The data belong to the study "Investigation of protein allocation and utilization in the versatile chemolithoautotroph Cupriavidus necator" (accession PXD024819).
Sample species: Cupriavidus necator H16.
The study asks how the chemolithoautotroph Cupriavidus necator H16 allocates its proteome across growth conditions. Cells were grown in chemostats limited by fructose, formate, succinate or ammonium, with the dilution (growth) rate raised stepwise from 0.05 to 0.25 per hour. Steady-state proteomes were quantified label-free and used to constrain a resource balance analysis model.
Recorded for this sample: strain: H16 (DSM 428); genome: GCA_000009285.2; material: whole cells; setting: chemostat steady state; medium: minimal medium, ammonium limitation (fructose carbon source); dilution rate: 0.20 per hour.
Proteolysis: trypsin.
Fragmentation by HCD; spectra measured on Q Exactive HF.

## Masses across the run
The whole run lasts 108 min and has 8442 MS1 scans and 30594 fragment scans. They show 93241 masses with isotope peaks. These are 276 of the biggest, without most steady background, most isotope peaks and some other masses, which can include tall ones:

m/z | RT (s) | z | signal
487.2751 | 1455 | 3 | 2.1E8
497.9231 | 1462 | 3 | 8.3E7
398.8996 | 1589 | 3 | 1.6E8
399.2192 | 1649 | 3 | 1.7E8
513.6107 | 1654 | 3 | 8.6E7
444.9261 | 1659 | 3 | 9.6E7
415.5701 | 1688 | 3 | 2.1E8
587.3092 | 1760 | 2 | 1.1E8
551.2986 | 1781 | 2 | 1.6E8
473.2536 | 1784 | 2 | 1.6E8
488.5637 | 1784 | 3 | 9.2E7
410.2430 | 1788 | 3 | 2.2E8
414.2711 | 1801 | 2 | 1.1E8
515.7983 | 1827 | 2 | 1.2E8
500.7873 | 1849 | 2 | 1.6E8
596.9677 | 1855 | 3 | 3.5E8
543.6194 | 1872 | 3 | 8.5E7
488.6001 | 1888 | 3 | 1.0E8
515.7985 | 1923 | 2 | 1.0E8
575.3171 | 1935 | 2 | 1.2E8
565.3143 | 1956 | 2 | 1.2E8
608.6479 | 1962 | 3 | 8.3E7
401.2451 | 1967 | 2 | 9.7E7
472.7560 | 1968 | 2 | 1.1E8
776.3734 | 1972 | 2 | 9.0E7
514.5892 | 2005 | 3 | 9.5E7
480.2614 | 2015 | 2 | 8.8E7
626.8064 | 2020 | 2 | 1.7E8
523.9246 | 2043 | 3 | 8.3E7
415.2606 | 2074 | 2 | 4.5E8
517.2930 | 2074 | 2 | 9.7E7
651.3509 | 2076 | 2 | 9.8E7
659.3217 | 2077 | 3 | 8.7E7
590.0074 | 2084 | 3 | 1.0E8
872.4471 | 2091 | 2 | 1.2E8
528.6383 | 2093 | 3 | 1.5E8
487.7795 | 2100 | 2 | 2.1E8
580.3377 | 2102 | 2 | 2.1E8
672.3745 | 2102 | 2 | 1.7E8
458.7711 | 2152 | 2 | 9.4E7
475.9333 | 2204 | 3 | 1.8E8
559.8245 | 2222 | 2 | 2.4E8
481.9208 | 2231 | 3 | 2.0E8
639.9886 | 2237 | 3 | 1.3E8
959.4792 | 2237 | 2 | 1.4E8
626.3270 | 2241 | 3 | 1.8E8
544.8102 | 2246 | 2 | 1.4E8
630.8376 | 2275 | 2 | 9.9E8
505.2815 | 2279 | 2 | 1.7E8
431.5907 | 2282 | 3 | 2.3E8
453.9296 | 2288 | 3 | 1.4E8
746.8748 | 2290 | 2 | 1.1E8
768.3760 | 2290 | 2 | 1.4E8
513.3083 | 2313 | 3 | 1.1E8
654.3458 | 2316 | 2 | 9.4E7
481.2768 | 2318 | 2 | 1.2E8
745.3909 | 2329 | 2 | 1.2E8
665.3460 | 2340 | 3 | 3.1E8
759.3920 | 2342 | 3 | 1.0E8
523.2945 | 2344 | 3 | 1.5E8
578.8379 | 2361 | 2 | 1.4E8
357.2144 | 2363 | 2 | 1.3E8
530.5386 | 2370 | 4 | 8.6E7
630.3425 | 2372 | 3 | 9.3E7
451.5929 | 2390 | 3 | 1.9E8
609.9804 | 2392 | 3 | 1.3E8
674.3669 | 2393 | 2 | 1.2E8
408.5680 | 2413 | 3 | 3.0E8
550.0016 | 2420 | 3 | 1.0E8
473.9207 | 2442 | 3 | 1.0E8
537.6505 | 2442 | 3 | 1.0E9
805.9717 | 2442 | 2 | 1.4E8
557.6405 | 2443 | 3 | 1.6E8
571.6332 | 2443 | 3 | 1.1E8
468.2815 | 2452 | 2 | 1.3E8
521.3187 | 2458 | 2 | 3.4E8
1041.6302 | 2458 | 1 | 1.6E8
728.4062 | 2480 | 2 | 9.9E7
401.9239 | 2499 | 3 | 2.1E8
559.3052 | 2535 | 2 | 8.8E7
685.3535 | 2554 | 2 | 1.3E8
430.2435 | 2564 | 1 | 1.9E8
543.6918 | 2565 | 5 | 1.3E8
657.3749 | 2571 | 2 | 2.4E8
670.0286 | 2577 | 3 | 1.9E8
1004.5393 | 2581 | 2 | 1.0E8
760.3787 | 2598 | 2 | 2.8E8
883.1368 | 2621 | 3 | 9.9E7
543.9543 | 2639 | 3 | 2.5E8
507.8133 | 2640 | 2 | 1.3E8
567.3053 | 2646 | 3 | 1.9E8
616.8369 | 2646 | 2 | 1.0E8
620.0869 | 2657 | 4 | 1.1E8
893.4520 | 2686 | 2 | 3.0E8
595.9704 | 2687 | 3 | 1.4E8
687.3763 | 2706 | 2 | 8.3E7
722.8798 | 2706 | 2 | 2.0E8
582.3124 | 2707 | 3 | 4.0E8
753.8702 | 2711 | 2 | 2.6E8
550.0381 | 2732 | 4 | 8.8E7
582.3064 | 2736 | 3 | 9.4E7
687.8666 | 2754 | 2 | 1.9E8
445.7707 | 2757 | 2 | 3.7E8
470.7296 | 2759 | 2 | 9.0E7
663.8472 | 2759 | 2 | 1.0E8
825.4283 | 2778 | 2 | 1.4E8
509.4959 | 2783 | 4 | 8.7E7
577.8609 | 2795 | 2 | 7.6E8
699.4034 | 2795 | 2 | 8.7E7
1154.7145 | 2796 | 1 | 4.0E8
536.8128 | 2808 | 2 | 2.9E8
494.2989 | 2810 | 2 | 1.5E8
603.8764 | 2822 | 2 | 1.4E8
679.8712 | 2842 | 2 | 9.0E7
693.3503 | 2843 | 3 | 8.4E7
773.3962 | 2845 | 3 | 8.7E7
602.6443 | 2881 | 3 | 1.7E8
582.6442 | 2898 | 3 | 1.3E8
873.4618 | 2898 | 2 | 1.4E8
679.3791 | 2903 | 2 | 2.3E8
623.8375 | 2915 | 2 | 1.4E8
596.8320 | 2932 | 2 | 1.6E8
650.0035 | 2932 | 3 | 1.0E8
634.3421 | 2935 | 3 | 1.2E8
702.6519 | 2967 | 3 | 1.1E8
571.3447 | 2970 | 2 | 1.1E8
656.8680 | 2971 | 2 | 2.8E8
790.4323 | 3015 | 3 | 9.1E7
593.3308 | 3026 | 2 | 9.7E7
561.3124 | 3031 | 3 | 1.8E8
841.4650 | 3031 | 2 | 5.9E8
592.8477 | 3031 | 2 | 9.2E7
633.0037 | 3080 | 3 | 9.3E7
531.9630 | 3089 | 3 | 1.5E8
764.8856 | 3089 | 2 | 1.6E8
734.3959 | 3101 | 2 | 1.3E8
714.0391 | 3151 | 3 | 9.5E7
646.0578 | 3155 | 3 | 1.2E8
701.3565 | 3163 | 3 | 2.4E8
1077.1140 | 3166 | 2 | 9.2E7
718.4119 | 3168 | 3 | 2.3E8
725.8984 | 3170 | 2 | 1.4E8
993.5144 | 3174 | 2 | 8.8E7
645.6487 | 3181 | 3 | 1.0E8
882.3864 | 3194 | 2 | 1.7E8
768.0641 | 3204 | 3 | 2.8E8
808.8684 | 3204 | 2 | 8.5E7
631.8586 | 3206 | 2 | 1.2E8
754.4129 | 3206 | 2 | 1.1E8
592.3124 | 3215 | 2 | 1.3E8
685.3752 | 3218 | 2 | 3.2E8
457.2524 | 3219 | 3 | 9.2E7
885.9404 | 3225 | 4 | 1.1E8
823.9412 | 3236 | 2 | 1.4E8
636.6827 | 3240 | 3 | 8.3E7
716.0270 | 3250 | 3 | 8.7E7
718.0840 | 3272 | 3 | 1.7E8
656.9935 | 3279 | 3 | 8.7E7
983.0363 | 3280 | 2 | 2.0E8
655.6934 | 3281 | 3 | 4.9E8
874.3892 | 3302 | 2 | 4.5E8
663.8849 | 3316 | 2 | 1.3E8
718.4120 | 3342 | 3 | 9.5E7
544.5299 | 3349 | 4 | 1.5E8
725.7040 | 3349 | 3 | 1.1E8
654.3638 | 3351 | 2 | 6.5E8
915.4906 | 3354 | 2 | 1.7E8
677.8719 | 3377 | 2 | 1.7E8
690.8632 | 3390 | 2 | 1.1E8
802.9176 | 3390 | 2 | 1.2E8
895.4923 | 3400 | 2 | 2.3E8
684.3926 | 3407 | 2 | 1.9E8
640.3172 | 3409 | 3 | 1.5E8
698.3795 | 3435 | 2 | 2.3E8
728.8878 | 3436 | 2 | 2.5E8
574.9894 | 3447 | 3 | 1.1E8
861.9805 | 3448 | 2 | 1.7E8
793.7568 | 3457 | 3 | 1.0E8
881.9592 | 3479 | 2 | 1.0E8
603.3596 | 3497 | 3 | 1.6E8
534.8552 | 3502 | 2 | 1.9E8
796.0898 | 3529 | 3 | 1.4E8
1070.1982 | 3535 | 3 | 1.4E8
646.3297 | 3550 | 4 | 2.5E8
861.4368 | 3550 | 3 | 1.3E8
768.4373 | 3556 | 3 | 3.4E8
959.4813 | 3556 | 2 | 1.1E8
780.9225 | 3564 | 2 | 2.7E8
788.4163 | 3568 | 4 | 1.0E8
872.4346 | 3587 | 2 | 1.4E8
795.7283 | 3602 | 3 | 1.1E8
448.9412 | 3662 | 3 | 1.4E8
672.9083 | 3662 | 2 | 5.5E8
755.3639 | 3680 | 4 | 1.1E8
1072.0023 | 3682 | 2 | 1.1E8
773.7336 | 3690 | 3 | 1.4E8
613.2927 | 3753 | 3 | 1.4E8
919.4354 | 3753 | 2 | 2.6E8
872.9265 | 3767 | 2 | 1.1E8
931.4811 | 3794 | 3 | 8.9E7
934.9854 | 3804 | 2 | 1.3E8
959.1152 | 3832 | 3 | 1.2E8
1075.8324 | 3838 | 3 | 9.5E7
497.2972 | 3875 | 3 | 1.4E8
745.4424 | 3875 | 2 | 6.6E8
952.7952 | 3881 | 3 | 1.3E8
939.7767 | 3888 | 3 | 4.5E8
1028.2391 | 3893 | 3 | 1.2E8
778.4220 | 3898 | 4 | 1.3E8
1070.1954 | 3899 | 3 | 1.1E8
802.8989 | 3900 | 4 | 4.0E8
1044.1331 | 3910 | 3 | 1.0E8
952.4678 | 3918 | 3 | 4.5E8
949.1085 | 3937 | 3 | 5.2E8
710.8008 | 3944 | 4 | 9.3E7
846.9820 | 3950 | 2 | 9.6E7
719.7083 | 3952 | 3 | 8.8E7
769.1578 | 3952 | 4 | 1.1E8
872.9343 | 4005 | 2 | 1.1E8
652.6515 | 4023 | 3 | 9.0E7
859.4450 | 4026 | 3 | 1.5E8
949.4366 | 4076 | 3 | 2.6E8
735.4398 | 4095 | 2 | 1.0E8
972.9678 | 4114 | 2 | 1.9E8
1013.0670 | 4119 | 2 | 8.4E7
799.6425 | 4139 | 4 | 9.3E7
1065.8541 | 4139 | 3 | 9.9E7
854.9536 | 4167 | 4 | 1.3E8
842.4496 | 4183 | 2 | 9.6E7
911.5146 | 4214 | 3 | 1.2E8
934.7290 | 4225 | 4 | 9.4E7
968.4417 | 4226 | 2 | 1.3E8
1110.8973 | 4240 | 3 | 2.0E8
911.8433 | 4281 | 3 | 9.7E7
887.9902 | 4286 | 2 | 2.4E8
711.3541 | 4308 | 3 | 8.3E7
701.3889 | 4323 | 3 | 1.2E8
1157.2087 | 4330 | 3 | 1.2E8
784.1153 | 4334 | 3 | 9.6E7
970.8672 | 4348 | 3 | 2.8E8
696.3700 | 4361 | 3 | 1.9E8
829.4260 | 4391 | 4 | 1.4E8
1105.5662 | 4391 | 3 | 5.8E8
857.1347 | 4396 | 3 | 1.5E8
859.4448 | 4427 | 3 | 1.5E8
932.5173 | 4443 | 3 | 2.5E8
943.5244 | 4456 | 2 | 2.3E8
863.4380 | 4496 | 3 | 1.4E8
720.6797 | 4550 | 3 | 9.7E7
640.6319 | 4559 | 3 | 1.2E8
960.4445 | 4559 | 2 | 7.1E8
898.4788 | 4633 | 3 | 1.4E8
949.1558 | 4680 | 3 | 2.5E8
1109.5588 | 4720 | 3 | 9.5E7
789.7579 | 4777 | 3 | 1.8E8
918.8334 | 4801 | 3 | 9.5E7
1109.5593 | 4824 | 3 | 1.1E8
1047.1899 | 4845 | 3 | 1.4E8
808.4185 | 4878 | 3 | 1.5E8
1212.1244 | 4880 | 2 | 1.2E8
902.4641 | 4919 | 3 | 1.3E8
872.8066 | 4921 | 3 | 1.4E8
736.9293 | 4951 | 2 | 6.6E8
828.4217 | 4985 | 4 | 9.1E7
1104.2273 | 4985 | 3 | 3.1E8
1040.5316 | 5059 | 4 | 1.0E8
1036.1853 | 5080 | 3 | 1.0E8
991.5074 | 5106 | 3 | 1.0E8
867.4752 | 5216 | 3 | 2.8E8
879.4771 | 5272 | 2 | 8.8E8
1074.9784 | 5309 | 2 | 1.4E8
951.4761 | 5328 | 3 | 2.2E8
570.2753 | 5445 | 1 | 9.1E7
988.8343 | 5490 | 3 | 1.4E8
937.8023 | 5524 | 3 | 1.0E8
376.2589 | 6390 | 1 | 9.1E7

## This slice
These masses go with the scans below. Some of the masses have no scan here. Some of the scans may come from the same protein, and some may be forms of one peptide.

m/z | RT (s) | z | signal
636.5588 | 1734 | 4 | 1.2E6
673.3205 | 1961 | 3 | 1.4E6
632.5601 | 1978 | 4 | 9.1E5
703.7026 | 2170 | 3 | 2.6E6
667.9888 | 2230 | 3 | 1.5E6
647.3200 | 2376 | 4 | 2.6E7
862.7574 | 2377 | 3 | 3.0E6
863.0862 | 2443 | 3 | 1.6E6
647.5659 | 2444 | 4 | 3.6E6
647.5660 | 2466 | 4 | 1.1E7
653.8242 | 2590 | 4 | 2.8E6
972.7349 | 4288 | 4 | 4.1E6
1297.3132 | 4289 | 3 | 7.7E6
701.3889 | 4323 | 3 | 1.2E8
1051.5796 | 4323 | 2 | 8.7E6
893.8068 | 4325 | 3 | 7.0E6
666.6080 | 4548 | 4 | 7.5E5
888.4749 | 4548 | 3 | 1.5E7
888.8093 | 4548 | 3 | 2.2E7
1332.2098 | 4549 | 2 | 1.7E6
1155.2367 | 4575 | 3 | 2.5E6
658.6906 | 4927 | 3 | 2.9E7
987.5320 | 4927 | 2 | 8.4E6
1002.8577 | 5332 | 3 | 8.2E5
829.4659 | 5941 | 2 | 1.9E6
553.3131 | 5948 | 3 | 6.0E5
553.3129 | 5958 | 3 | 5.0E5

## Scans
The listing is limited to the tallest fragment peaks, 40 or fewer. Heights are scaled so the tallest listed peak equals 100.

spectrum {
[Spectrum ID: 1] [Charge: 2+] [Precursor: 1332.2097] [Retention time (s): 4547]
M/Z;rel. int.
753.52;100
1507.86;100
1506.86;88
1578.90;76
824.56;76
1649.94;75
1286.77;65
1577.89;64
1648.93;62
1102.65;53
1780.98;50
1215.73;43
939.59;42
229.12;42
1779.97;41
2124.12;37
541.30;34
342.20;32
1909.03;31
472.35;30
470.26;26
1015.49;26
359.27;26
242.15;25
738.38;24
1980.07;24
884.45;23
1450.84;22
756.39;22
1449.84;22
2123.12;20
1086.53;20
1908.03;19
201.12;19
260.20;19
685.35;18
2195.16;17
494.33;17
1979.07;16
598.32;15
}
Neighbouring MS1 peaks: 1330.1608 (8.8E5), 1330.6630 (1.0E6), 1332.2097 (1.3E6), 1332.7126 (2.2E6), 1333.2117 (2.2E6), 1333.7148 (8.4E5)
Putative IDs:
#1 DLLQAGSAQMAAGYALYDAPALLVLK (0.99)
Protein: fructose-bisphosphatase (PHG027, Q7WXT9)
Matched peaks: 260.20: y2, 359.27: y3, 472.35: y4, 753.52: y7, 824.56: y8, 939.59: y9, 1102.65: y10, 1215.73: y11, 1286.77: y12, 1449.84: y13, 1506.86: y14, 1577.89: y15, 1648.93: y16, 1779.97: y17, 1908.03: y18, 1979.07: y19, 2123.12: y21, 229.12: b2, 342.20: b3, 470.26: b4, 541.30: b5, 598.32: b6, 685.35: b7, 756.39: b8, 884.45: b9, 1015.49: b10, 1086.53: b11, 738.38: b8-18, 201.12: a2, 242.15: int. LQ, 494.33: int. PALLV, 1450.84: y13 isotope, 1507.86: y14 isotope, 1578.90: y15 isotope, 1649.94: y16 isotope, 1780.98: y17 isotope, 1909.03: y18 isotope, 1980.07: y19 isotope, 2124.12: y21 isotope

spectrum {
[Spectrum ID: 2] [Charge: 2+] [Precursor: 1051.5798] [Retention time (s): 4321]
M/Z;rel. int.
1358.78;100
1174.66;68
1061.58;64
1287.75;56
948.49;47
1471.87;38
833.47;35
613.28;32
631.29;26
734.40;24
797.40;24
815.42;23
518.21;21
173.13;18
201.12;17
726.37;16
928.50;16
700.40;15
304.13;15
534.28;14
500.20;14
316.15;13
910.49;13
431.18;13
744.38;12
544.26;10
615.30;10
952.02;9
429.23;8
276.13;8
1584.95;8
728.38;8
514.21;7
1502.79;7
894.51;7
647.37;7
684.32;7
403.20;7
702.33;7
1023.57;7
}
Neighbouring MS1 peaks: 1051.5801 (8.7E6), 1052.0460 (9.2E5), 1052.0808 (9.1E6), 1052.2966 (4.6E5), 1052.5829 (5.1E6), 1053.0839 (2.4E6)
Putative IDs:
#1 TVDSDLIALLLDVSIAC[+57.0215]RK (0.99)
Protein: fructose-bisphosphatase (PHG027, Q7WXT9)
Matched peaks: 534.28: y4, 647.37: y5, 734.40: y6, 833.47: y7, 948.49: y8, 1061.58: y9, 1174.66: y10, 1287.75: y11, 1358.78: y12, 1471.87: y13, 1584.95: y14, 201.12: b2, 316.15: b3, 518.21: b5, 631.29: b6, 744.38: b7, 815.42: b8, 928.50: b9, 500.20: b5-18, 613.28: b6-18, 726.37: b7-18, 797.40: b8-18, 910.49: b9-18, 1023.57: b10-18, 173.13: a2, 429.23: int. SDLI, 431.18: int. DSDL

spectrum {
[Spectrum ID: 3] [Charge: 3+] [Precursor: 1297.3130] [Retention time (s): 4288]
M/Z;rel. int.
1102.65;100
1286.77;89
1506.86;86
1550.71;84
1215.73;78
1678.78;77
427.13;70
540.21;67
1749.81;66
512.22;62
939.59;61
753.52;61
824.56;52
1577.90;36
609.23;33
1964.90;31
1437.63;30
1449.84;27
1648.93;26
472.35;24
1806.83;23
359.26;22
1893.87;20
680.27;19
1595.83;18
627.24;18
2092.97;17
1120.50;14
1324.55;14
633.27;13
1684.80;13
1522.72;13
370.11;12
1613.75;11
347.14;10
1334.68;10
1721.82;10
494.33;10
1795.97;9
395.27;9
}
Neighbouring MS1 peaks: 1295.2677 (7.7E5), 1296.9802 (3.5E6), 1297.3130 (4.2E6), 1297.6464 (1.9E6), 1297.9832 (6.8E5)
Putative IDs:
#1 C[+57.0215]PEGISAPEERDLLQAGSAQ[+0.9840]MAAGYALYDAPALLVLK (0.45)
#2 C[+57.0215]PEGISAPEERDLLQ[+0.9840]AGSAQMAAGYALYDAPALLVLK (0.30)
#3 C[+57.0215]PEGISAPEERDLLQAGSAQMAAGYALYDAPALLVLK picked at isotope +1 (0.15)
The extra dalton could be deamidation or an isotope peak.
Protein: fructose-bisphosphatase (PHG027, Q7WXT9)
Matched peaks, assuming the first: 359.26: y3, 472.35: y4, 753.52: y7, 824.56: y8, 939.59: y9, 1102.65: y10, 1215.73: y11, 1286.77: y12, 1449.84: y13, 1506.86: y14, 1577.90: y15, 1648.93: y16, 1324.55: b12-17, 1437.63: b13-17, 1550.71: b14-17, 1678.78: b15-17, 1749.81: b16-17, 1806.83: b17-17, 1893.87: b18-17, 1964.90: b19-17, 2092.97: b20-18, 395.27: int. PALL, 494.33: int. PALLV

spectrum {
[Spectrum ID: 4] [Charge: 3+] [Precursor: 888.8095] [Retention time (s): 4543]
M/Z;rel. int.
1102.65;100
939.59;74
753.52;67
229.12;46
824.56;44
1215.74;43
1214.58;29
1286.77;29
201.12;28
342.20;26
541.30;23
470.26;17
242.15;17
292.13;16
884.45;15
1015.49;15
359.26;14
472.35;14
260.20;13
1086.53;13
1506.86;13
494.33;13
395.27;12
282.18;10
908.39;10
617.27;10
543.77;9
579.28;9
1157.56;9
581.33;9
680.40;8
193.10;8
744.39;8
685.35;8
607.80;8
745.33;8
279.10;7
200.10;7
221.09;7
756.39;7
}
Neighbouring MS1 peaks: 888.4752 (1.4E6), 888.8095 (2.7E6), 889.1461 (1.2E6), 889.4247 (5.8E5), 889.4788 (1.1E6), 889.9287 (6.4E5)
Putative IDs:
#1 DLLQAGSAQMAAGYALYDAPALLVLK picked at isotope +1 (0.99)
Protein: fructose-bisphosphatase (PHG027, Q7WXT9)
Matched peaks: 260.20: y2, 359.26: y3, 472.35: y4, 753.52: y7, 824.56: y8, 939.59: y9, 1102.65: y10, 1215.74: y11, 1286.77: y12, 1506.86: y14, 229.12: b2, 342.20: b3, 470.26: b4, 541.30: b5, 685.35: b7, 756.39: b8, 884.45: b9, 1015.49: b10, 1086.53: b11, 1157.56: b12, 1214.58: b13, 201.12: a2, 193.10: int. GY-28, 200.10: int. QA, 221.09: int. GY, 242.15: int. LQ, 279.10: int. YD, 282.18: int. PAL, 292.13: int. AGY, 395.27: int. PALL, 494.33: int. PALLV

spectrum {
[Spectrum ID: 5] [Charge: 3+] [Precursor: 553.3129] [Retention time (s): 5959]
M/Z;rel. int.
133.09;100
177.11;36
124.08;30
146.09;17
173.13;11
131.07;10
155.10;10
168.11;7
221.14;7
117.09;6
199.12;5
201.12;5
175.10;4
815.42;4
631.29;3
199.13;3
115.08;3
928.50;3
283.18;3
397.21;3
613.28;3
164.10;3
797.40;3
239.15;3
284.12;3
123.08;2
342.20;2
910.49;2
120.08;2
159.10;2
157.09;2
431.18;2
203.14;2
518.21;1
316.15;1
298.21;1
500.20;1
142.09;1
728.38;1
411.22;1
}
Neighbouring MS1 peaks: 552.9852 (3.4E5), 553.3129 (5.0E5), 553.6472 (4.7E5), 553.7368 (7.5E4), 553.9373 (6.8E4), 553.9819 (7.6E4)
Relative to scan 2, this peptide measures about 444.23 Da lighter. The peaks in common include scan 2's b2, b3, b5, b6, b8 and b9. Moved by the same mass: that scan's y5 to 203.14 (y2 here).
Putative IDs:
#1 TVDSDLIALLLDVSIA (0.90)
Protein: fructose-bisphosphatase (PHG027, Q7WXT9)
Matched peaks: 203.14: y2, 201.12: b2, 316.15: b3, 518.21: b5, 631.29: b6, 815.42: b8, 928.50: b9, 500.20: b5-18, 613.28: b6-18, 797.40: b8-18, 910.49: b9-18, 173.13: a2

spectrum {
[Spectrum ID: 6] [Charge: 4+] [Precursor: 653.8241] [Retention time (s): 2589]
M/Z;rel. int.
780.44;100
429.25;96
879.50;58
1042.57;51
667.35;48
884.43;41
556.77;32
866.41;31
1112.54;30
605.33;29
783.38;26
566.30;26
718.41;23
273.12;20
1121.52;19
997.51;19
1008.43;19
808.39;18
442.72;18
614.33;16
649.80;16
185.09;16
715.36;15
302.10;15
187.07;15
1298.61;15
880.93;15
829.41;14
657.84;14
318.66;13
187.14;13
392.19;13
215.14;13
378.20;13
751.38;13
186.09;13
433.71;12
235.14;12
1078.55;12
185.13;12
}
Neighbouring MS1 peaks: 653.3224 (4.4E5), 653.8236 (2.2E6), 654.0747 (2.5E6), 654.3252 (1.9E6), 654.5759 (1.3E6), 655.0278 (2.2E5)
Putative IDs:
#1 [+26.0157]-TGSGIHGFTLDADSGQYVLTHPNAK (0.50)
Protein: fructose-bisphosphatase (PHG027, Q7WXT9), if the peptide is right
Matched peaks: 429.25: y4, 566.30: y5, 667.35: y6, 780.44: y7, 879.50: y8, 1042.57: y9, 614.33: y11(2+), 657.84: y12(2+), 715.36: y13(2+), 808.39: y15(2+), 185.09: b2, 318.66: b7(2+), 783.38: b8, 392.19: b8(2+), 884.43: b9, 442.72: b9(2+), 997.51: b10, 1112.54: b11, 556.77: b11(2+), 1298.61: b13, 649.80: b13(2+), 605.33: y11-18(2+), 866.41: b9-18, 433.71: b9-18(2+), 186.09: int. GQ, 187.07: int. DA, 187.14: int. TL-28, 215.14: int. TL, 273.12: int. SGQ, 302.10: int. DAD

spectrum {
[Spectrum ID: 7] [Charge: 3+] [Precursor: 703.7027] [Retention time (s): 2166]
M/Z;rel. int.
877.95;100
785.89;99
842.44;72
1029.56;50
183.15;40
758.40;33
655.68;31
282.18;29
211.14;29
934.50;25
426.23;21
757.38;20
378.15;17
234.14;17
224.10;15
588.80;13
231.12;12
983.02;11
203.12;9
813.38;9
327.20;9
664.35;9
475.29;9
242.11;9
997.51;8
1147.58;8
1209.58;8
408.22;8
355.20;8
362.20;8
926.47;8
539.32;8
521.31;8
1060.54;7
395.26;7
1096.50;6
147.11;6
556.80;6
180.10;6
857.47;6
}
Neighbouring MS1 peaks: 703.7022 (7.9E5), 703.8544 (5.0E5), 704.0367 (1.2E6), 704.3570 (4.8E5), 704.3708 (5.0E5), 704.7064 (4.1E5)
Putative IDs:
#1 GSPLALGGEAAGRDVPGEIQSK (0.99)
Protein: fructose-bisphosphatase (PHG027, Q7WXT9)
Matched peaks: 147.11: y1, 234.14: y2, 362.20: y3, 475.29: y4, 758.40: y7, 857.47: y8, 664.35: y13(2+), 757.38: y15(2+), 785.89: y16(2+), 842.44: y17(2+), 877.95: y18(2+), 934.50: y19(2+), 983.02: y20(2+), 655.68: y20(3+), 242.11: b3, 355.20: b4, 426.23: b5, 539.32: b6, 224.10: b3-18, 408.22: b5-18, 521.31: b6-18, 327.20: a4, 183.15: int. PL-28, 211.14: int. PL, 282.18: int. PLA, 395.26: int. PLAL

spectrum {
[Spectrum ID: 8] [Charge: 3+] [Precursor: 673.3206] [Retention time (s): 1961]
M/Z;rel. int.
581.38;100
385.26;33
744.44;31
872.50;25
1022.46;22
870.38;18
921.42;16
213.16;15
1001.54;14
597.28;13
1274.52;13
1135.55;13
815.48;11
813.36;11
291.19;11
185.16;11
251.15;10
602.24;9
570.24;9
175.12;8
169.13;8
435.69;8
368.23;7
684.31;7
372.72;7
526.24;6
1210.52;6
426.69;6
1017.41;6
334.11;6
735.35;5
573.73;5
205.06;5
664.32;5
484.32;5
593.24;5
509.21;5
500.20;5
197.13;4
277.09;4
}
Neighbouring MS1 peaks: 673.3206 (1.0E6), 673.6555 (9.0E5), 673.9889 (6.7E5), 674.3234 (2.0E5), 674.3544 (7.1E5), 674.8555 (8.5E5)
Putative IDs:
#1 HLAGM[+15.9949]ASEGM[+15.9949]EGAYPVPLR (0.99)
Protein: fructose-bisphosphatase (PHG027, Q7WXT9)
Matched peaks: 175.12: y1, 385.26: y3, 484.32: y4, 581.38: y5, 291.19: y5(2+), 744.44: y6, 372.72: y6(2+), 815.48: y7, 872.50: y8, 1001.54: y9, 251.15: b2, 526.24: b5, 597.28: b6, 684.31: b7, 813.36: b8, 870.38: b9, 435.69: b9(2+), 1017.41: b10, 509.21: b10(2+), 573.73: b11(2+), 602.24: b12(2+), 1274.52: b13, 368.23: y3-17, 426.69: b9-18(2+), 500.20: b10-18(2+), 593.24: b12-18(2+), 1210.52: b13-64, 169.13: int. PV-28, 197.13: int. PV, 205.06: int. GM[+15.9949], 277.09: int. M[+15.9949]E, 334.11: int. EGM[+15.9949]

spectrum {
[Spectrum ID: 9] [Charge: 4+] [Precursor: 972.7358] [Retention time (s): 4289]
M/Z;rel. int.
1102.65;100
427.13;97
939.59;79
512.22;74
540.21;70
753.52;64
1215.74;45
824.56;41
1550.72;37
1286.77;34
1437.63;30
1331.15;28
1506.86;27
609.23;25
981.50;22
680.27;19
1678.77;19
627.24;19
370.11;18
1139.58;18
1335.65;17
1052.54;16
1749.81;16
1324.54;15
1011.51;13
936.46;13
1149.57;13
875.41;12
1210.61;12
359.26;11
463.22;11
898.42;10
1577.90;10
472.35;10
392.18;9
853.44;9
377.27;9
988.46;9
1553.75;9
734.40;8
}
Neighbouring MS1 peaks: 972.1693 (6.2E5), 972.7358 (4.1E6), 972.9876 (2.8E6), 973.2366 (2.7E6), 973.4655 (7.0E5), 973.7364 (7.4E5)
Compared with scan 1, this peptide measures about 1224.51 Da heavier. Shared peaks include that scan's y7, y8, y9, y10, y11, y12, y14 and y15.
Putative IDs:
#1 C[+39.9949]PEGISAPEERDLLQAGSAQM[+15.9949]AAGYALYDAPALLVLK (0.70)
Protein: fructose-bisphosphatase (PHG027, Q7WXT9), if the peptide is right
Matched peaks: 359.26: y3, 472.35: y4, 753.52: y7, 377.27: y7(2+), 824.56: y8, 939.59: y9, 1102.65: y10, 1215.74: y11, 1286.77: y12, 1506.86: y14, 1577.90: y15, 370.11: b3, 427.13: b4, 540.21: b5, 627.24: b6, 1324.54: b12, 1437.63: b13, 1550.72: b14, 1678.77: b15, 1749.81: b16, 875.41: b16(2+), 609.23: b6-18, 680.27: b7-18, 512.22: a5, 392.18: int. LYD, 463.22: int. ALYD

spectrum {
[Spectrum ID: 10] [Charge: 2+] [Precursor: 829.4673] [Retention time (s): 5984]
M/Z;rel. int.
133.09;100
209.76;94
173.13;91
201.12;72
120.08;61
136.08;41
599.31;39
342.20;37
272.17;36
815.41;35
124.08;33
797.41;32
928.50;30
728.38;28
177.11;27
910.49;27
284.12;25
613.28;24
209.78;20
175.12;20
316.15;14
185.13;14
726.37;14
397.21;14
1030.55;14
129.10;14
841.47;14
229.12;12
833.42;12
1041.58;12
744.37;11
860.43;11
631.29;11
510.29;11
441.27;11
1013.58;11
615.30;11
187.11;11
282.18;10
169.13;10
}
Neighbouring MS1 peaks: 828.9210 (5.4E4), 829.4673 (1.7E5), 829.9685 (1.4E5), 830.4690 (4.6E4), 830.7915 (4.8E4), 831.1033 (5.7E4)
Same neutral mass as scan 5, in a different charge state and at about the same time. The peaks in common include that scan's b2, b3, b6, b8 and b9.
Putative IDs:
#1 TVDSDLIALLLDVSIA (0.90)
Protein: fructose-bisphosphatase (PHG027, Q7WXT9)
Matched peaks: 201.12: b2, 316.15: b3, 631.29: b6, 744.37: b7, 815.41: b8, 928.50: b9, 1041.58: b10, 185.13: y2-18, 613.28: b6-18, 726.37: b7-18, 797.41: b8-18, 910.49: b9-18, 173.13: a2, 342.20: int. DLI, 441.27: int. LLDV

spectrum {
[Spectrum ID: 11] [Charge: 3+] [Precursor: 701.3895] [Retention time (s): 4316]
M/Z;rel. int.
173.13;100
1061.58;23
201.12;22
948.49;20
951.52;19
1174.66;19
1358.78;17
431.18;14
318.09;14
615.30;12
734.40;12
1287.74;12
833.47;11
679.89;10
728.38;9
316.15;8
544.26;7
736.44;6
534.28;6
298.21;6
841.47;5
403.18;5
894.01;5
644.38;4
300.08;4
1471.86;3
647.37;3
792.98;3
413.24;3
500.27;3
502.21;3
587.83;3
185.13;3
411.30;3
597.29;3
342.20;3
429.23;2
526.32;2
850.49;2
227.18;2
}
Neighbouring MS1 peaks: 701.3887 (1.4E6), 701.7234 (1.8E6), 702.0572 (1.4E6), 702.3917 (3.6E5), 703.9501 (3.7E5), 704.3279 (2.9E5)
Same neutral mass as scan 2, at another charge and at about the same time. The peaks in common include that scan's y6, y7, y8, y9, y10, y11, y12 and y13.
Putative IDs:
#1 TVDSDLIALLLDVSIAC[+57.0215]RK (0.99)
Protein: fructose-bisphosphatase (PHG027, Q7WXT9)
Matched peaks: 534.28: y4, 647.37: y5, 734.40: y6, 833.47: y7, 948.49: y8, 1061.58: y9, 1174.66: y10, 587.83: y10(2+), 1287.74: y11, 644.38: y11(2+), 1358.78: y12, 679.89: y12(2+), 1471.86: y13, 736.44: y13(2+), 792.98: y14(2+), 850.49: y15(2+), 894.01: y16(2+), 951.52: y17(2+), 201.12: b2, 316.15: b3, 403.18: b4, 173.13: a2, 185.13: int. IA, 227.18: int. LI, 298.21: int. LIA, 300.08: int. DSD-18, 318.09: int. DSD, 342.20: int. DLI, 411.30: int. LIAL, 413.24: int. DLIA, 429.23: int. SDLI, 431.18: int. DSDL

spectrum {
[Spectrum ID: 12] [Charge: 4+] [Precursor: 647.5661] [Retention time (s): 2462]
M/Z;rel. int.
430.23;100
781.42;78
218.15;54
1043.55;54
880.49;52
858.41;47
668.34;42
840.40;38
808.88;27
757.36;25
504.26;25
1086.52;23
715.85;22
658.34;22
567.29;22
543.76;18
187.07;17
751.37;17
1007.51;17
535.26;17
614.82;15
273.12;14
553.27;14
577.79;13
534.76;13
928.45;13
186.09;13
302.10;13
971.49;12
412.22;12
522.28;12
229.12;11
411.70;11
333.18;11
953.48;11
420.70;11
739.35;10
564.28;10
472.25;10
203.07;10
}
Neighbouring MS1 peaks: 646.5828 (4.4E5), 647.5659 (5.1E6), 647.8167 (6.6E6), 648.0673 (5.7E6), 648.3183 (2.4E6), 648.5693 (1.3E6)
Putative IDs:
#1 TGSGIHGFTLDADSGQYVLTHPN[+0.9840]AK (0.99)
Protein: fructose-bisphosphatase (PHG027, Q7WXT9)
Matched peaks: 218.15: y2, 333.18: y3, 430.23: y4, 567.29: y5, 668.34: y6, 781.42: y7, 880.49: y8, 1043.55: y9, 522.28: y9(2+), 614.82: y11(2+), 658.34: y12(2+), 715.85: y13(2+), 751.37: y14(2+), 808.88: y15(2+), 553.27: b6, 757.36: b8, 858.41: b9, 971.49: b10, 1086.52: b11, 543.76: b11(2+), 412.22: y4-18, 577.79: y10-17(2+), 535.26: b6-18, 739.35: b8-18, 840.40: b9-18, 420.70: b9-18(2+), 953.48: b10-18, 534.76: b11-18(2+), 186.09: int. GQ, 187.07: int. DA, 203.07: int. DS, 229.12: int. LD, 273.12: int. SGQ, 302.10: int. DAD

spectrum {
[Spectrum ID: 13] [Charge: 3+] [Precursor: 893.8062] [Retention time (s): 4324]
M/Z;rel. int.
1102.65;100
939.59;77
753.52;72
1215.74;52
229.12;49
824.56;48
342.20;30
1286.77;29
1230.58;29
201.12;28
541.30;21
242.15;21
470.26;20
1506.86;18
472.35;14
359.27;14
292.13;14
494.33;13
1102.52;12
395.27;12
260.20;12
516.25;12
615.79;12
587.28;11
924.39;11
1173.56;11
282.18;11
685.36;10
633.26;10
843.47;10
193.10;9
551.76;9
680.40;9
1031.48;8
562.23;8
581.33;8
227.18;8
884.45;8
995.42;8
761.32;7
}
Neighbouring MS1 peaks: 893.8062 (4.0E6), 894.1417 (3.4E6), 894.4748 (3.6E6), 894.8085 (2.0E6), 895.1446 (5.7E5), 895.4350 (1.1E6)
Compared with scan 1, this peptide measures about 15.99 Da heavier. Recurring here: scan 1's y4, y7, y8, y9, y10, y11, y12 and y14. Moved by the same mass: scan 1's b10 to 1031.48, b11 to 1102.52.
Putative IDs:
#1 DLLQAGSAQM[+15.9949]AAGYALYDAPALLVLK (0.99)
Protein: fructose-bisphosphatase (PHG027, Q7WXT9)
Matched peaks: 260.20: y2, 359.27: y3, 472.35: y4, 753.52: y7, 824.56: y8, 939.59: y9, 1102.65: y10, 1215.74: y11, 1286.77: y12, 1506.86: y14, 229.12: b2, 342.20: b3, 470.26: b4, 541.30: b5, 685.36: b7, 884.45: b9, 1031.48: b10, 1102.52: b11, 1173.56: b12, 1230.58: b13, 201.12: a2, 227.18: int. LL, 242.15: int. LQ, 282.18: int. PAL, 292.13: int. AGY, 395.27: int. PALL, 494.33: int. PALLV

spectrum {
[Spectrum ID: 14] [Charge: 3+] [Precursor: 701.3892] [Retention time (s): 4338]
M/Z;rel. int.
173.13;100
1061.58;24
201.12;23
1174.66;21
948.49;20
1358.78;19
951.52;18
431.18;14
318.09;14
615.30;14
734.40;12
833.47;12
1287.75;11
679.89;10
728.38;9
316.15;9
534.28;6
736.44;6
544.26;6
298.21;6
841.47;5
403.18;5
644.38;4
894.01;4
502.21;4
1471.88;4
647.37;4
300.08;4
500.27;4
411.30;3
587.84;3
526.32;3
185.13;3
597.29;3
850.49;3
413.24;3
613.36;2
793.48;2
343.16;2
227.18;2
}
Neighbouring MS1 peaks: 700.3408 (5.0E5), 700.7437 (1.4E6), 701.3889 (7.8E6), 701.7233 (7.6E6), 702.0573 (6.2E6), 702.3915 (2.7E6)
Same neutral mass as scan 2, in a different charge state and at about the same time. Shared peaks include that scan's y6, y7, y8, y9, y10, y11, y12 and y13.
Putative IDs:
#1 TVDSDLIALLLDVSIAC[+57.0215]RK (0.99)
Protein: fructose-bisphosphatase (PHG027, Q7WXT9)
Matched peaks: 534.28: y4, 647.37: y5, 734.40: y6, 833.47: y7, 948.49: y8, 1061.58: y9, 1174.66: y10, 587.84: y10(2+), 1287.75: y11, 644.38: y11(2+), 1358.78: y12, 679.89: y12(2+), 1471.88: y13, 736.44: y13(2+), 850.49: y15(2+), 894.01: y16(2+), 951.52: y17(2+), 201.12: b2, 316.15: b3, 403.18: b4, 173.13: a2, 185.13: int. IA, 227.18: int. LI, 298.21: int. LIA, 300.08: int. DSD-18, 318.09: int. DSD, 411.30: int. LIAL, 413.24: int. DLIA, 431.18: int. DSDL

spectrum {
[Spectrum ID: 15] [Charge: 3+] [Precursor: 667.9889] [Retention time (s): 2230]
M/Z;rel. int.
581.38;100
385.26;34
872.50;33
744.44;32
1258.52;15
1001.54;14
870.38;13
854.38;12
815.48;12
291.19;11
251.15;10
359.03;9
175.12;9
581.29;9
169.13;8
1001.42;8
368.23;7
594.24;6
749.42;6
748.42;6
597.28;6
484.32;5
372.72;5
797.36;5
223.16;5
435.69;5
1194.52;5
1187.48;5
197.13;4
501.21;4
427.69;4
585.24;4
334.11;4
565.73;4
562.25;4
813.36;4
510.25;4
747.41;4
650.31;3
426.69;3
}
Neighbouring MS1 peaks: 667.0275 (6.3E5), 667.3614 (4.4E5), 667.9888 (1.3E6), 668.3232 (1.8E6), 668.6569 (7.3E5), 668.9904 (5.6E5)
Compared with scan 8, the neutral mass is about 16.00 Da lighter. The peaks in common include scan 8's y4, y5, y5(2+), y6, y6(2+), y7, y8 and y9. Shifted by that mass, divided by the ion's charge: that scan's b5 to 510.25, b6 to 581.29, b8 to 797.36, b9 to 854.38, b9(2+) to 427.69.
Putative IDs:
#1 HLAGMASEGM[+15.9949]EGAYPVPLR (0.98)
Protein: fructose-bisphosphatase (PHG027, Q7WXT9)
Matched peaks: 175.12: y1, 385.26: y3, 484.32: y4, 581.38: y5, 291.19: y5(2+), 744.44: y6, 372.72: y6(2+), 815.48: y7, 872.50: y8, 1001.54: y9, 251.15: b2, 510.25: b5, 581.29: b6, 797.36: b8, 854.38: b9, 427.69: b9(2+), 1001.42: b10, 501.21: b10(2+), 565.73: b11(2+), 1187.48: b12, 594.24: b12(2+), 1258.52: b13, 368.23: y3-17, 650.31: b7-18, 585.24: b12-18(2+), 1194.52: b13-64, 223.16: a2, 169.13: int. PV-28, 197.13: int. PV, 334.11: int. EGM[+15.9949]

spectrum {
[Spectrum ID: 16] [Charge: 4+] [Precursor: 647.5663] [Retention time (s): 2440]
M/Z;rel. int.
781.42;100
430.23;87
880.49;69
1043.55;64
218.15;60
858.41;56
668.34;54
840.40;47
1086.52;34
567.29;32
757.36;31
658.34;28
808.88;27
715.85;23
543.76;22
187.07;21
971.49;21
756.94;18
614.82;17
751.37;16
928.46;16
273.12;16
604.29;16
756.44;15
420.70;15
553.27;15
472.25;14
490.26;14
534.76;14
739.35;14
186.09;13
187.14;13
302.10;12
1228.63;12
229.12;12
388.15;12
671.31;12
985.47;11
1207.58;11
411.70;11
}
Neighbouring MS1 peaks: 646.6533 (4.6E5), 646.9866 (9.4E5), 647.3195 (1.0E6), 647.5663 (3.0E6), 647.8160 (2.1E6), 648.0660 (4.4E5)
Same precursor as scan 12 and at about the same time. Recurring here: scan 12's y7, y8, y9, y11(2+), y12(2+), y13(2+), y14(2+) and y15(2+).
Putative IDs:
#1 TGSGIHGFTLDADSGQYVLTHPN[+0.9840]AK (0.98)
Protein: fructose-bisphosphatase (PHG027, Q7WXT9)
Matched peaks: 218.15: y2, 430.23: y4, 567.29: y5, 668.34: y6, 781.42: y7, 880.49: y8, 1043.55: y9, 1228.63: y11, 614.82: y11(2+), 658.34: y12(2+), 715.85: y13(2+), 751.37: y14(2+), 808.88: y15(2+), 553.27: b6, 757.36: b8, 858.41: b9, 971.49: b10, 1086.52: b11, 543.76: b11(2+), 739.35: b8-18, 840.40: b9-18, 420.70: b9-18(2+), 534.76: b11-18(2+), 671.31: b14-18(2+), 186.09: int. GQ, 187.07: int. DA, 229.12: int. LD, 273.12: int. SGQ, 302.10: int. DAD, 388.15: int. DSGQ

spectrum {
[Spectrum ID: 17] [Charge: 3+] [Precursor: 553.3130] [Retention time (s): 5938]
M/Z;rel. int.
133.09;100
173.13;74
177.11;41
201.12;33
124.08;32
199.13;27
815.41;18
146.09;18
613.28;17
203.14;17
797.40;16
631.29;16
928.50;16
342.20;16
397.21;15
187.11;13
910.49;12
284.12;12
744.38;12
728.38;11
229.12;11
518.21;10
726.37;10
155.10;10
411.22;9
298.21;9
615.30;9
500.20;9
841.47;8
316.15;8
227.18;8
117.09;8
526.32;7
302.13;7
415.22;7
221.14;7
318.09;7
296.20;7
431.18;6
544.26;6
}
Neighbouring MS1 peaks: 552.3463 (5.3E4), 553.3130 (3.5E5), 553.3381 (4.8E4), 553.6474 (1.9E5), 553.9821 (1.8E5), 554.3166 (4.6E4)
Same precursor as scan 5 and at about the same time. Shared peaks include scan 5's b2, b3, b5, b6, b8, b9 and y2.
Putative IDs:
#1 TVDSDLIALLLDVSIA (0.99)
Protein: fructose-bisphosphatase (PHG027, Q7WXT9)
Matched peaks: 203.14: y2, 201.12: b2, 316.15: b3, 518.21: b5, 631.29: b6, 744.38: b7, 815.41: b8, 928.50: b9, 500.20: b5-18, 613.28: b6-18, 726.37: b7-18, 797.40: b8-18, 910.49: b9-18, 173.13: a2, 284.12: int. VDS-18, 298.21: int. LIA, 302.13: int. VDS, 318.09: int. DSD, 342.20: int. DLI, 415.22: int. LDVS, 431.18: int. DSDL

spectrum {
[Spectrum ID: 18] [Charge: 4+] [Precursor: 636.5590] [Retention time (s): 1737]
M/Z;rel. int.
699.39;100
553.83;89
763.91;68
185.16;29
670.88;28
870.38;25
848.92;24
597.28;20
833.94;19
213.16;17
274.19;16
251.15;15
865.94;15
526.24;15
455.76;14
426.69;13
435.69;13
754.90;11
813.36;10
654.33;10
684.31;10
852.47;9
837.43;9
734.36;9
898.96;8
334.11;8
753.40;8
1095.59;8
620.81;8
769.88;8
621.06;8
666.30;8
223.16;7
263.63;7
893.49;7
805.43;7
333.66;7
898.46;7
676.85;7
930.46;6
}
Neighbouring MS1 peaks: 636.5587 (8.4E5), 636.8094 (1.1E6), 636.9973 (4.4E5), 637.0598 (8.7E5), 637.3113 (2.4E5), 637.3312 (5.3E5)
Against scan 8, the neutral mass is about 525.27 Da heavier. The peaks in common include scan 8's b2, b5, b6, b7, b8, b9 and b9(2+). Shifted by that mass, divided by the ion's charge: that scan's y5(2+) to 553.83 (y10(2+) here).
Putative IDs:
#1 HLAGM[+15.9949]ASEGM[+15.9949]EGAYPVPLRSPQGR (0.90)
Protein: fructose-bisphosphatase (PHG027, Q7WXT9)
Matched peaks: 455.76: y8(2+), 553.83: y10(2+), 670.88: y12(2+), 699.39: y13(2+), 763.91: y14(2+), 837.43: y15(2+), 865.94: y16(2+), 930.46: y17(2+), 251.15: b2, 526.24: b5, 263.63: b5(2+), 597.28: b6, 684.31: b7, 813.36: b8, 870.38: b9, 435.69: b9(2+), 893.49: y8-17, 754.90: y14-18(2+), 805.43: y15-64(2+), 833.94: y16-64(2+), 898.46: y17-64(2+), 666.30: b7-18, 333.66: b7-18(2+), 426.69: b9-18(2+), 223.16: a2, 334.11: int. EGM[+15.9949], 898.96: y17-64(2+) isotope

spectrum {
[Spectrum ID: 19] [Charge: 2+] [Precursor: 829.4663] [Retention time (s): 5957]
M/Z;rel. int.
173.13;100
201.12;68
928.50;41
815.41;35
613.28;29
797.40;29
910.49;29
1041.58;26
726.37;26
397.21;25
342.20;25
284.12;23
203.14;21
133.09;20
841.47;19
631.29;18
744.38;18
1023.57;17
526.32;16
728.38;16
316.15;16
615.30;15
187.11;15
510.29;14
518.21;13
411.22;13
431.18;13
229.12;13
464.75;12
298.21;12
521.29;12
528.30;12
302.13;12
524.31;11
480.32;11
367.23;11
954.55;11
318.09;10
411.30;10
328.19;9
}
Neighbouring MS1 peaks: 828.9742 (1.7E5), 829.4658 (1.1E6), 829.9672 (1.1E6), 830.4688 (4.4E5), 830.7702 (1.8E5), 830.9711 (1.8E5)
The same neutral mass as scan 17, at another charge and at about the same time. Recurring here: scan 17's b2, b3, b5, b6, b7, b8, b9 and y2.
Putative IDs:
#1 TVDSDLIALLLDVSIA (0.99)
Protein: fructose-bisphosphatase (PHG027, Q7WXT9)
Matched peaks: 203.14: y2, 201.12: b2, 316.15: b3, 518.21: b5, 631.29: b6, 744.38: b7, 815.41: b8, 928.50: b9, 1041.58: b10, 613.28: b6-18, 726.37: b7-18, 797.40: b8-18, 910.49: b9-18, 1023.57: b10-18, 173.13: a2, 187.11: int. VS, 229.12: int. DL, 284.12: int. VDS-18, 298.21: int. LIA, 302.13: int. VDS, 318.09: int. DSD, 328.19: int. LDV, 342.20: int. DLI, 411.30: int. LIAL, 431.18: int. DSDL

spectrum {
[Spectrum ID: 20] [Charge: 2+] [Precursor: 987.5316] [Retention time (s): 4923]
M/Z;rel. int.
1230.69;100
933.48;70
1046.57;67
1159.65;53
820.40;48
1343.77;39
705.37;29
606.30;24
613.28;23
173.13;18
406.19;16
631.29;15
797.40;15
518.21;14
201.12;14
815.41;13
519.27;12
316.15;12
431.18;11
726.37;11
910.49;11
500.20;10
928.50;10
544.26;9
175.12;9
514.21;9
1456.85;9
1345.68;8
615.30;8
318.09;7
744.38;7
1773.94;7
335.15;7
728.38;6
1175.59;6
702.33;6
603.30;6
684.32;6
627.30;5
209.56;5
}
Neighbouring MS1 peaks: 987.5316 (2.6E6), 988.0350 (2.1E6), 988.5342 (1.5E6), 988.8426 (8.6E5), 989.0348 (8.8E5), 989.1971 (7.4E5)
Compared with scan 2, this peptide measures about 128.10 Da lighter. Shared peaks include that scan's b2, b3, b5, b6, b7, b8 and b9. Moved by the same mass: that scan's y4 to 406.19 (y3 here), y5 to 519.27 (y4 here), y6 to 606.30 (y5 here), y7 to 705.37 (y6 here), y8 to 820.40 (y7 here).
Putative IDs:
#1 TVDSDLIALLLDVSIAC[+57.0215]R (0.99)
Protein: fructose-bisphosphatase (PHG027, Q7WXT9)
Matched peaks: 175.12: y1, 335.15: y2, 406.19: y3, 519.27: y4, 606.30: y5, 705.37: y6, 820.40: y7, 933.48: y8, 1046.57: y9, 1159.65: y10, 1230.69: y11, 1343.77: y12, 1456.85: y13, 1773.94: y16, 201.12: b2, 316.15: b3, 518.21: b5, 631.29: b6, 744.38: b7, 815.41: b8, 928.50: b9, 500.20: b5-18, 613.28: b6-18, 726.37: b7-18, 797.40: b8-18, 910.49: b9-18, 173.13: a2, 603.30: a6, 318.09: int. DSD, 431.18: int. DSDL

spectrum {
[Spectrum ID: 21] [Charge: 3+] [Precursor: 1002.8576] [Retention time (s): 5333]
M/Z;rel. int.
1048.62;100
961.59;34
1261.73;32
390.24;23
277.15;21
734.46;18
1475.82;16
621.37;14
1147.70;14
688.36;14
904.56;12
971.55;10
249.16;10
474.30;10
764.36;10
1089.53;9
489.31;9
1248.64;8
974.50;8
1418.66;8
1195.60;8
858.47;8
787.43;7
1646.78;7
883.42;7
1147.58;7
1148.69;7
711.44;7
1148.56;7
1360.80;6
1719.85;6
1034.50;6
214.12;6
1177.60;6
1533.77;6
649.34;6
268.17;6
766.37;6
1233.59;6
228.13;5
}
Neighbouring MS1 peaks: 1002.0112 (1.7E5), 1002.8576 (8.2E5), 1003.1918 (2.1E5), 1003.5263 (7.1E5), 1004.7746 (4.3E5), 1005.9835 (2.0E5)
Putative IDs:
#1 YLLVC[+57.0215]DPLDGSANIDVNVSGGIIFSVLR (0.99)
Protein: fructose-bisphosphatase (PHG027, Q7WXT9)
Matched peaks: 474.30: y4, 621.37: y5, 734.46: y6, 904.56: y8, 961.59: y9, 1048.62: y10, 1261.73: y12, 1360.80: y13, 1475.82: y14, 277.15: b2, 390.24: b3, 489.31: b4, 649.34: b5, 764.36: b6, 974.50: b8, 1089.53: b9, 1233.59: b11, 1418.66: b13, 1646.78: b15, 249.16: a2, 214.12: int. VN, 228.13: int. NI

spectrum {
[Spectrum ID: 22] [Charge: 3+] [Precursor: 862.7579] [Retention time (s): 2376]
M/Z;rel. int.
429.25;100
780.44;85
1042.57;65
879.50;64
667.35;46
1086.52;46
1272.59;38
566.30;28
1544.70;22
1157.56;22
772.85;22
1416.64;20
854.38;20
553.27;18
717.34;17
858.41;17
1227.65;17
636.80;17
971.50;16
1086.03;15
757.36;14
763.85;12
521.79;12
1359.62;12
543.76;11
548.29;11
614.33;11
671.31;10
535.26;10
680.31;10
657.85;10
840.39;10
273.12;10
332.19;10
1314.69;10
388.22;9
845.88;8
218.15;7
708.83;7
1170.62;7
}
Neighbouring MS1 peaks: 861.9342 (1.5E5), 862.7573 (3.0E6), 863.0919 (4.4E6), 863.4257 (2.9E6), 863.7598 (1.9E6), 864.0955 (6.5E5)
Against scan 12, the neutral mass is about 0.98 Da lighter. Recurring here: scan 12's b6, b8, b9, b10, b11, b11(2+) and y2. Moved by the same mass: scan 12's y3 to 332.19, y4 to 429.25, y5 to 566.30, y6 to 667.35, y7 to 780.44.
Putative IDs:
#1 TGSGIHGFTLDADSGQYVLTHPNAK (0.99)
Protein: fructose-bisphosphatase (PHG027, Q7WXT9)
Matched peaks: 218.15: y2, 332.19: y3, 429.25: y4, 566.30: y5, 667.35: y6, 780.44: y7, 879.50: y8, 1042.57: y9, 521.79: y9(2+), 1170.62: y10, 1227.65: y11, 614.33: y11(2+), 1314.69: y12, 657.85: y12(2+), 1086.03: y20(2+), 553.27: b6, 757.36: b8, 858.41: b9, 971.50: b10, 1086.52: b11, 543.76: b11(2+), 1157.56: b12, 1272.59: b13, 636.80: b13(2+), 1359.62: b14, 680.31: b14(2+), 1416.64: b15, 708.83: b15(2+), 1544.70: b16, 772.85: b16(2+), 854.38: b17(2+), 535.26: b6-18, 840.39: b9-18, 671.31: b14-18(2+), 763.85: b16-18(2+), 845.88: b17-17(2+), 273.12: int. SGQ

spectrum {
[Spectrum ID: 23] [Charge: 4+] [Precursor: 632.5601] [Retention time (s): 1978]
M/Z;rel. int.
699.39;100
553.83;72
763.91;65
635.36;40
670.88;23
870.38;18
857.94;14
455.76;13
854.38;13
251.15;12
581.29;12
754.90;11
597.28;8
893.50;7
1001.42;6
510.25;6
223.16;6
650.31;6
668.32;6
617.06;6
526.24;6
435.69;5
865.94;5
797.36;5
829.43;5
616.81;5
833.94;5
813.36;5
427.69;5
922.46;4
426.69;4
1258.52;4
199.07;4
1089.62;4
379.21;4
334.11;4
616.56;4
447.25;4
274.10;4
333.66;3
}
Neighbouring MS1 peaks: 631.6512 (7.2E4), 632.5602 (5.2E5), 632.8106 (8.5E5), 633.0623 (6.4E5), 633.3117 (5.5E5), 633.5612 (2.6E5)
Relative to scan 18, the neutral mass is about 16.00 Da lighter. Recurring here: that scan's b8, b9, b9(2+), y8(2+), y10(2+), y12(2+), y13(2+) and y14(2+). Moved by the same mass, divided by the ion's charge: scan 18's y15(2+) to 829.43, y16(2+) to 857.94, y17(2+) to 922.46.
Putative IDs:
#1 HLAGM[+15.9949]ASEGMEGAYPVPLRSPQGR (0.60)
#2 HLAGMASEGM[+15.9949]EGAYPVPLRSPQGR (0.40)
The peaks do not settle the modification site.
Protein: fructose-bisphosphatase (PHG027, Q7WXT9)
Matched peaks, assuming the first: 455.76: y8(2+), 553.83: y10(2+), 635.36: y11(2+), 670.88: y12(2+), 699.39: y13(2+), 763.91: y14(2+), 829.43: y15(2+), 857.94: y16(2+), 922.46: y17(2+), 251.15: b2, 379.21: b4, 526.24: b5, 597.28: b6, 813.36: b8, 870.38: b9, 435.69: b9(2+), 1001.42: b10, 1258.52: b13, 893.50: y8-17, 447.25: y8-17(2+), 1089.62: y10-17, 754.90: y14-18(2+), 333.66: b7-18(2+), 426.69: b9-18(2+), 223.16: a2, 616.56: prec-64(4+), 274.10: int. SEG, 616.81: prec-64(4+) isotope, 617.06: prec-64(4+) 2nd isotope

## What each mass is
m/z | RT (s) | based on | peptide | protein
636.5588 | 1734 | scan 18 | HLAGM[+15.9949]ASEGM[+15.9949]EGAYPVPLRSPQGR | PHG027
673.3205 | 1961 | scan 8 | HLAGM[+15.9949]ASEGM[+15.9949]EGAYPVPLR | PHG027
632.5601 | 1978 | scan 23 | HLAGM[+15.9949]ASEGMEGAYPVPLRSPQGR (site uncertain) | PHG027
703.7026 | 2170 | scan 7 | GSPLALGGEAAGRDVPGEIQSK | PHG027
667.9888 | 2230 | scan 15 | HLAGMASEGM[+15.9949]EGAYPVPLR | PHG027
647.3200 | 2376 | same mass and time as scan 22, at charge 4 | TGSGIHGFTLDADSGQYVLTHPNAK | PHG027
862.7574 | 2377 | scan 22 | TGSGIHGFTLDADSGQYVLTHPNAK | PHG027
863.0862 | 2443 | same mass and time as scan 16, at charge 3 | TGSGIHGFTLDADSGQYVLTHPN[+0.9840]AK | PHG027
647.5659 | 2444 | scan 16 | TGSGIHGFTLDADSGQYVLTHPN[+0.9840]AK | PHG027
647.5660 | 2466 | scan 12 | TGSGIHGFTLDADSGQYVLTHPN[+0.9840]AK | PHG027
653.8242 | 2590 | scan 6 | [+26.0157]-TGSGIHGFTLDADSGQYVLTHPNAK (only a guess) | PHG027, if the peptide is right
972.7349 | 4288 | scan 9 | C[+39.9949]PEGISAPEERDLLQAGSAQM[+15.9949]AAGYALYDAPALLVLK (uncertain) | PHG027, if the peptide is right
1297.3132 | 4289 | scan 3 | C[+57.0215]PEGISAPEERDLLQAGSAQ[+0.9840]MAAGYALYDAPALLVLK (uncertain) | PHG027
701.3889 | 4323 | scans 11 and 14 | TVDSDLIALLLDVSIAC[+57.0215]RK | PHG027
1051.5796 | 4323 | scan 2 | TVDSDLIALLLDVSIAC[+57.0215]RK | PHG027
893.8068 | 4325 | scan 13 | DLLQAGSAQM[+15.9949]AAGYALYDAPALLVLK | PHG027
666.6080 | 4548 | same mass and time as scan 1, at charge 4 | DLLQAGSAQMAAGYALYDAPALLVLK | PHG027
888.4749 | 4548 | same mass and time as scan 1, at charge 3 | DLLQAGSAQMAAGYALYDAPALLVLK | PHG027
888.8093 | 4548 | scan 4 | DLLQAGSAQMAAGYALYDAPALLVLK picked at isotope +1 | PHG027
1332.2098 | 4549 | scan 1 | DLLQAGSAQMAAGYALYDAPALLVLK | PHG027
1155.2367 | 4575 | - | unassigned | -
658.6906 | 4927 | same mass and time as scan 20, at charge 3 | TVDSDLIALLLDVSIAC[+57.0215]R | PHG027
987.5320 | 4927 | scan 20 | TVDSDLIALLLDVSIAC[+57.0215]R | PHG027
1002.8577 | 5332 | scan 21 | YLLVC[+57.0215]DPLDGSANIDVNVSGGIIFSVLR | PHG027
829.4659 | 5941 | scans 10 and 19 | TVDSDLIALLLDVSIA | PHG027
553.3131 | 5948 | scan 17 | TVDSDLIALLLDVSIA | PHG027
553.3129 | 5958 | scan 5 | TVDSDLIALLLDVSIA | PHG027

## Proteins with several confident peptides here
- Scans 1, 2, 3, 4, 5, 7, 8, 10, 11, 12, 13, 14, 15, 16, 17, 18, 19, 20, 21, 22 and 23: 10 peptides of fructose-bisphosphatase (PHG027, Q7WXT9). These scans cover residues 23-41, 49-70 and 88-201 of its 221 residues. Scans 6 and 9 may belong here too.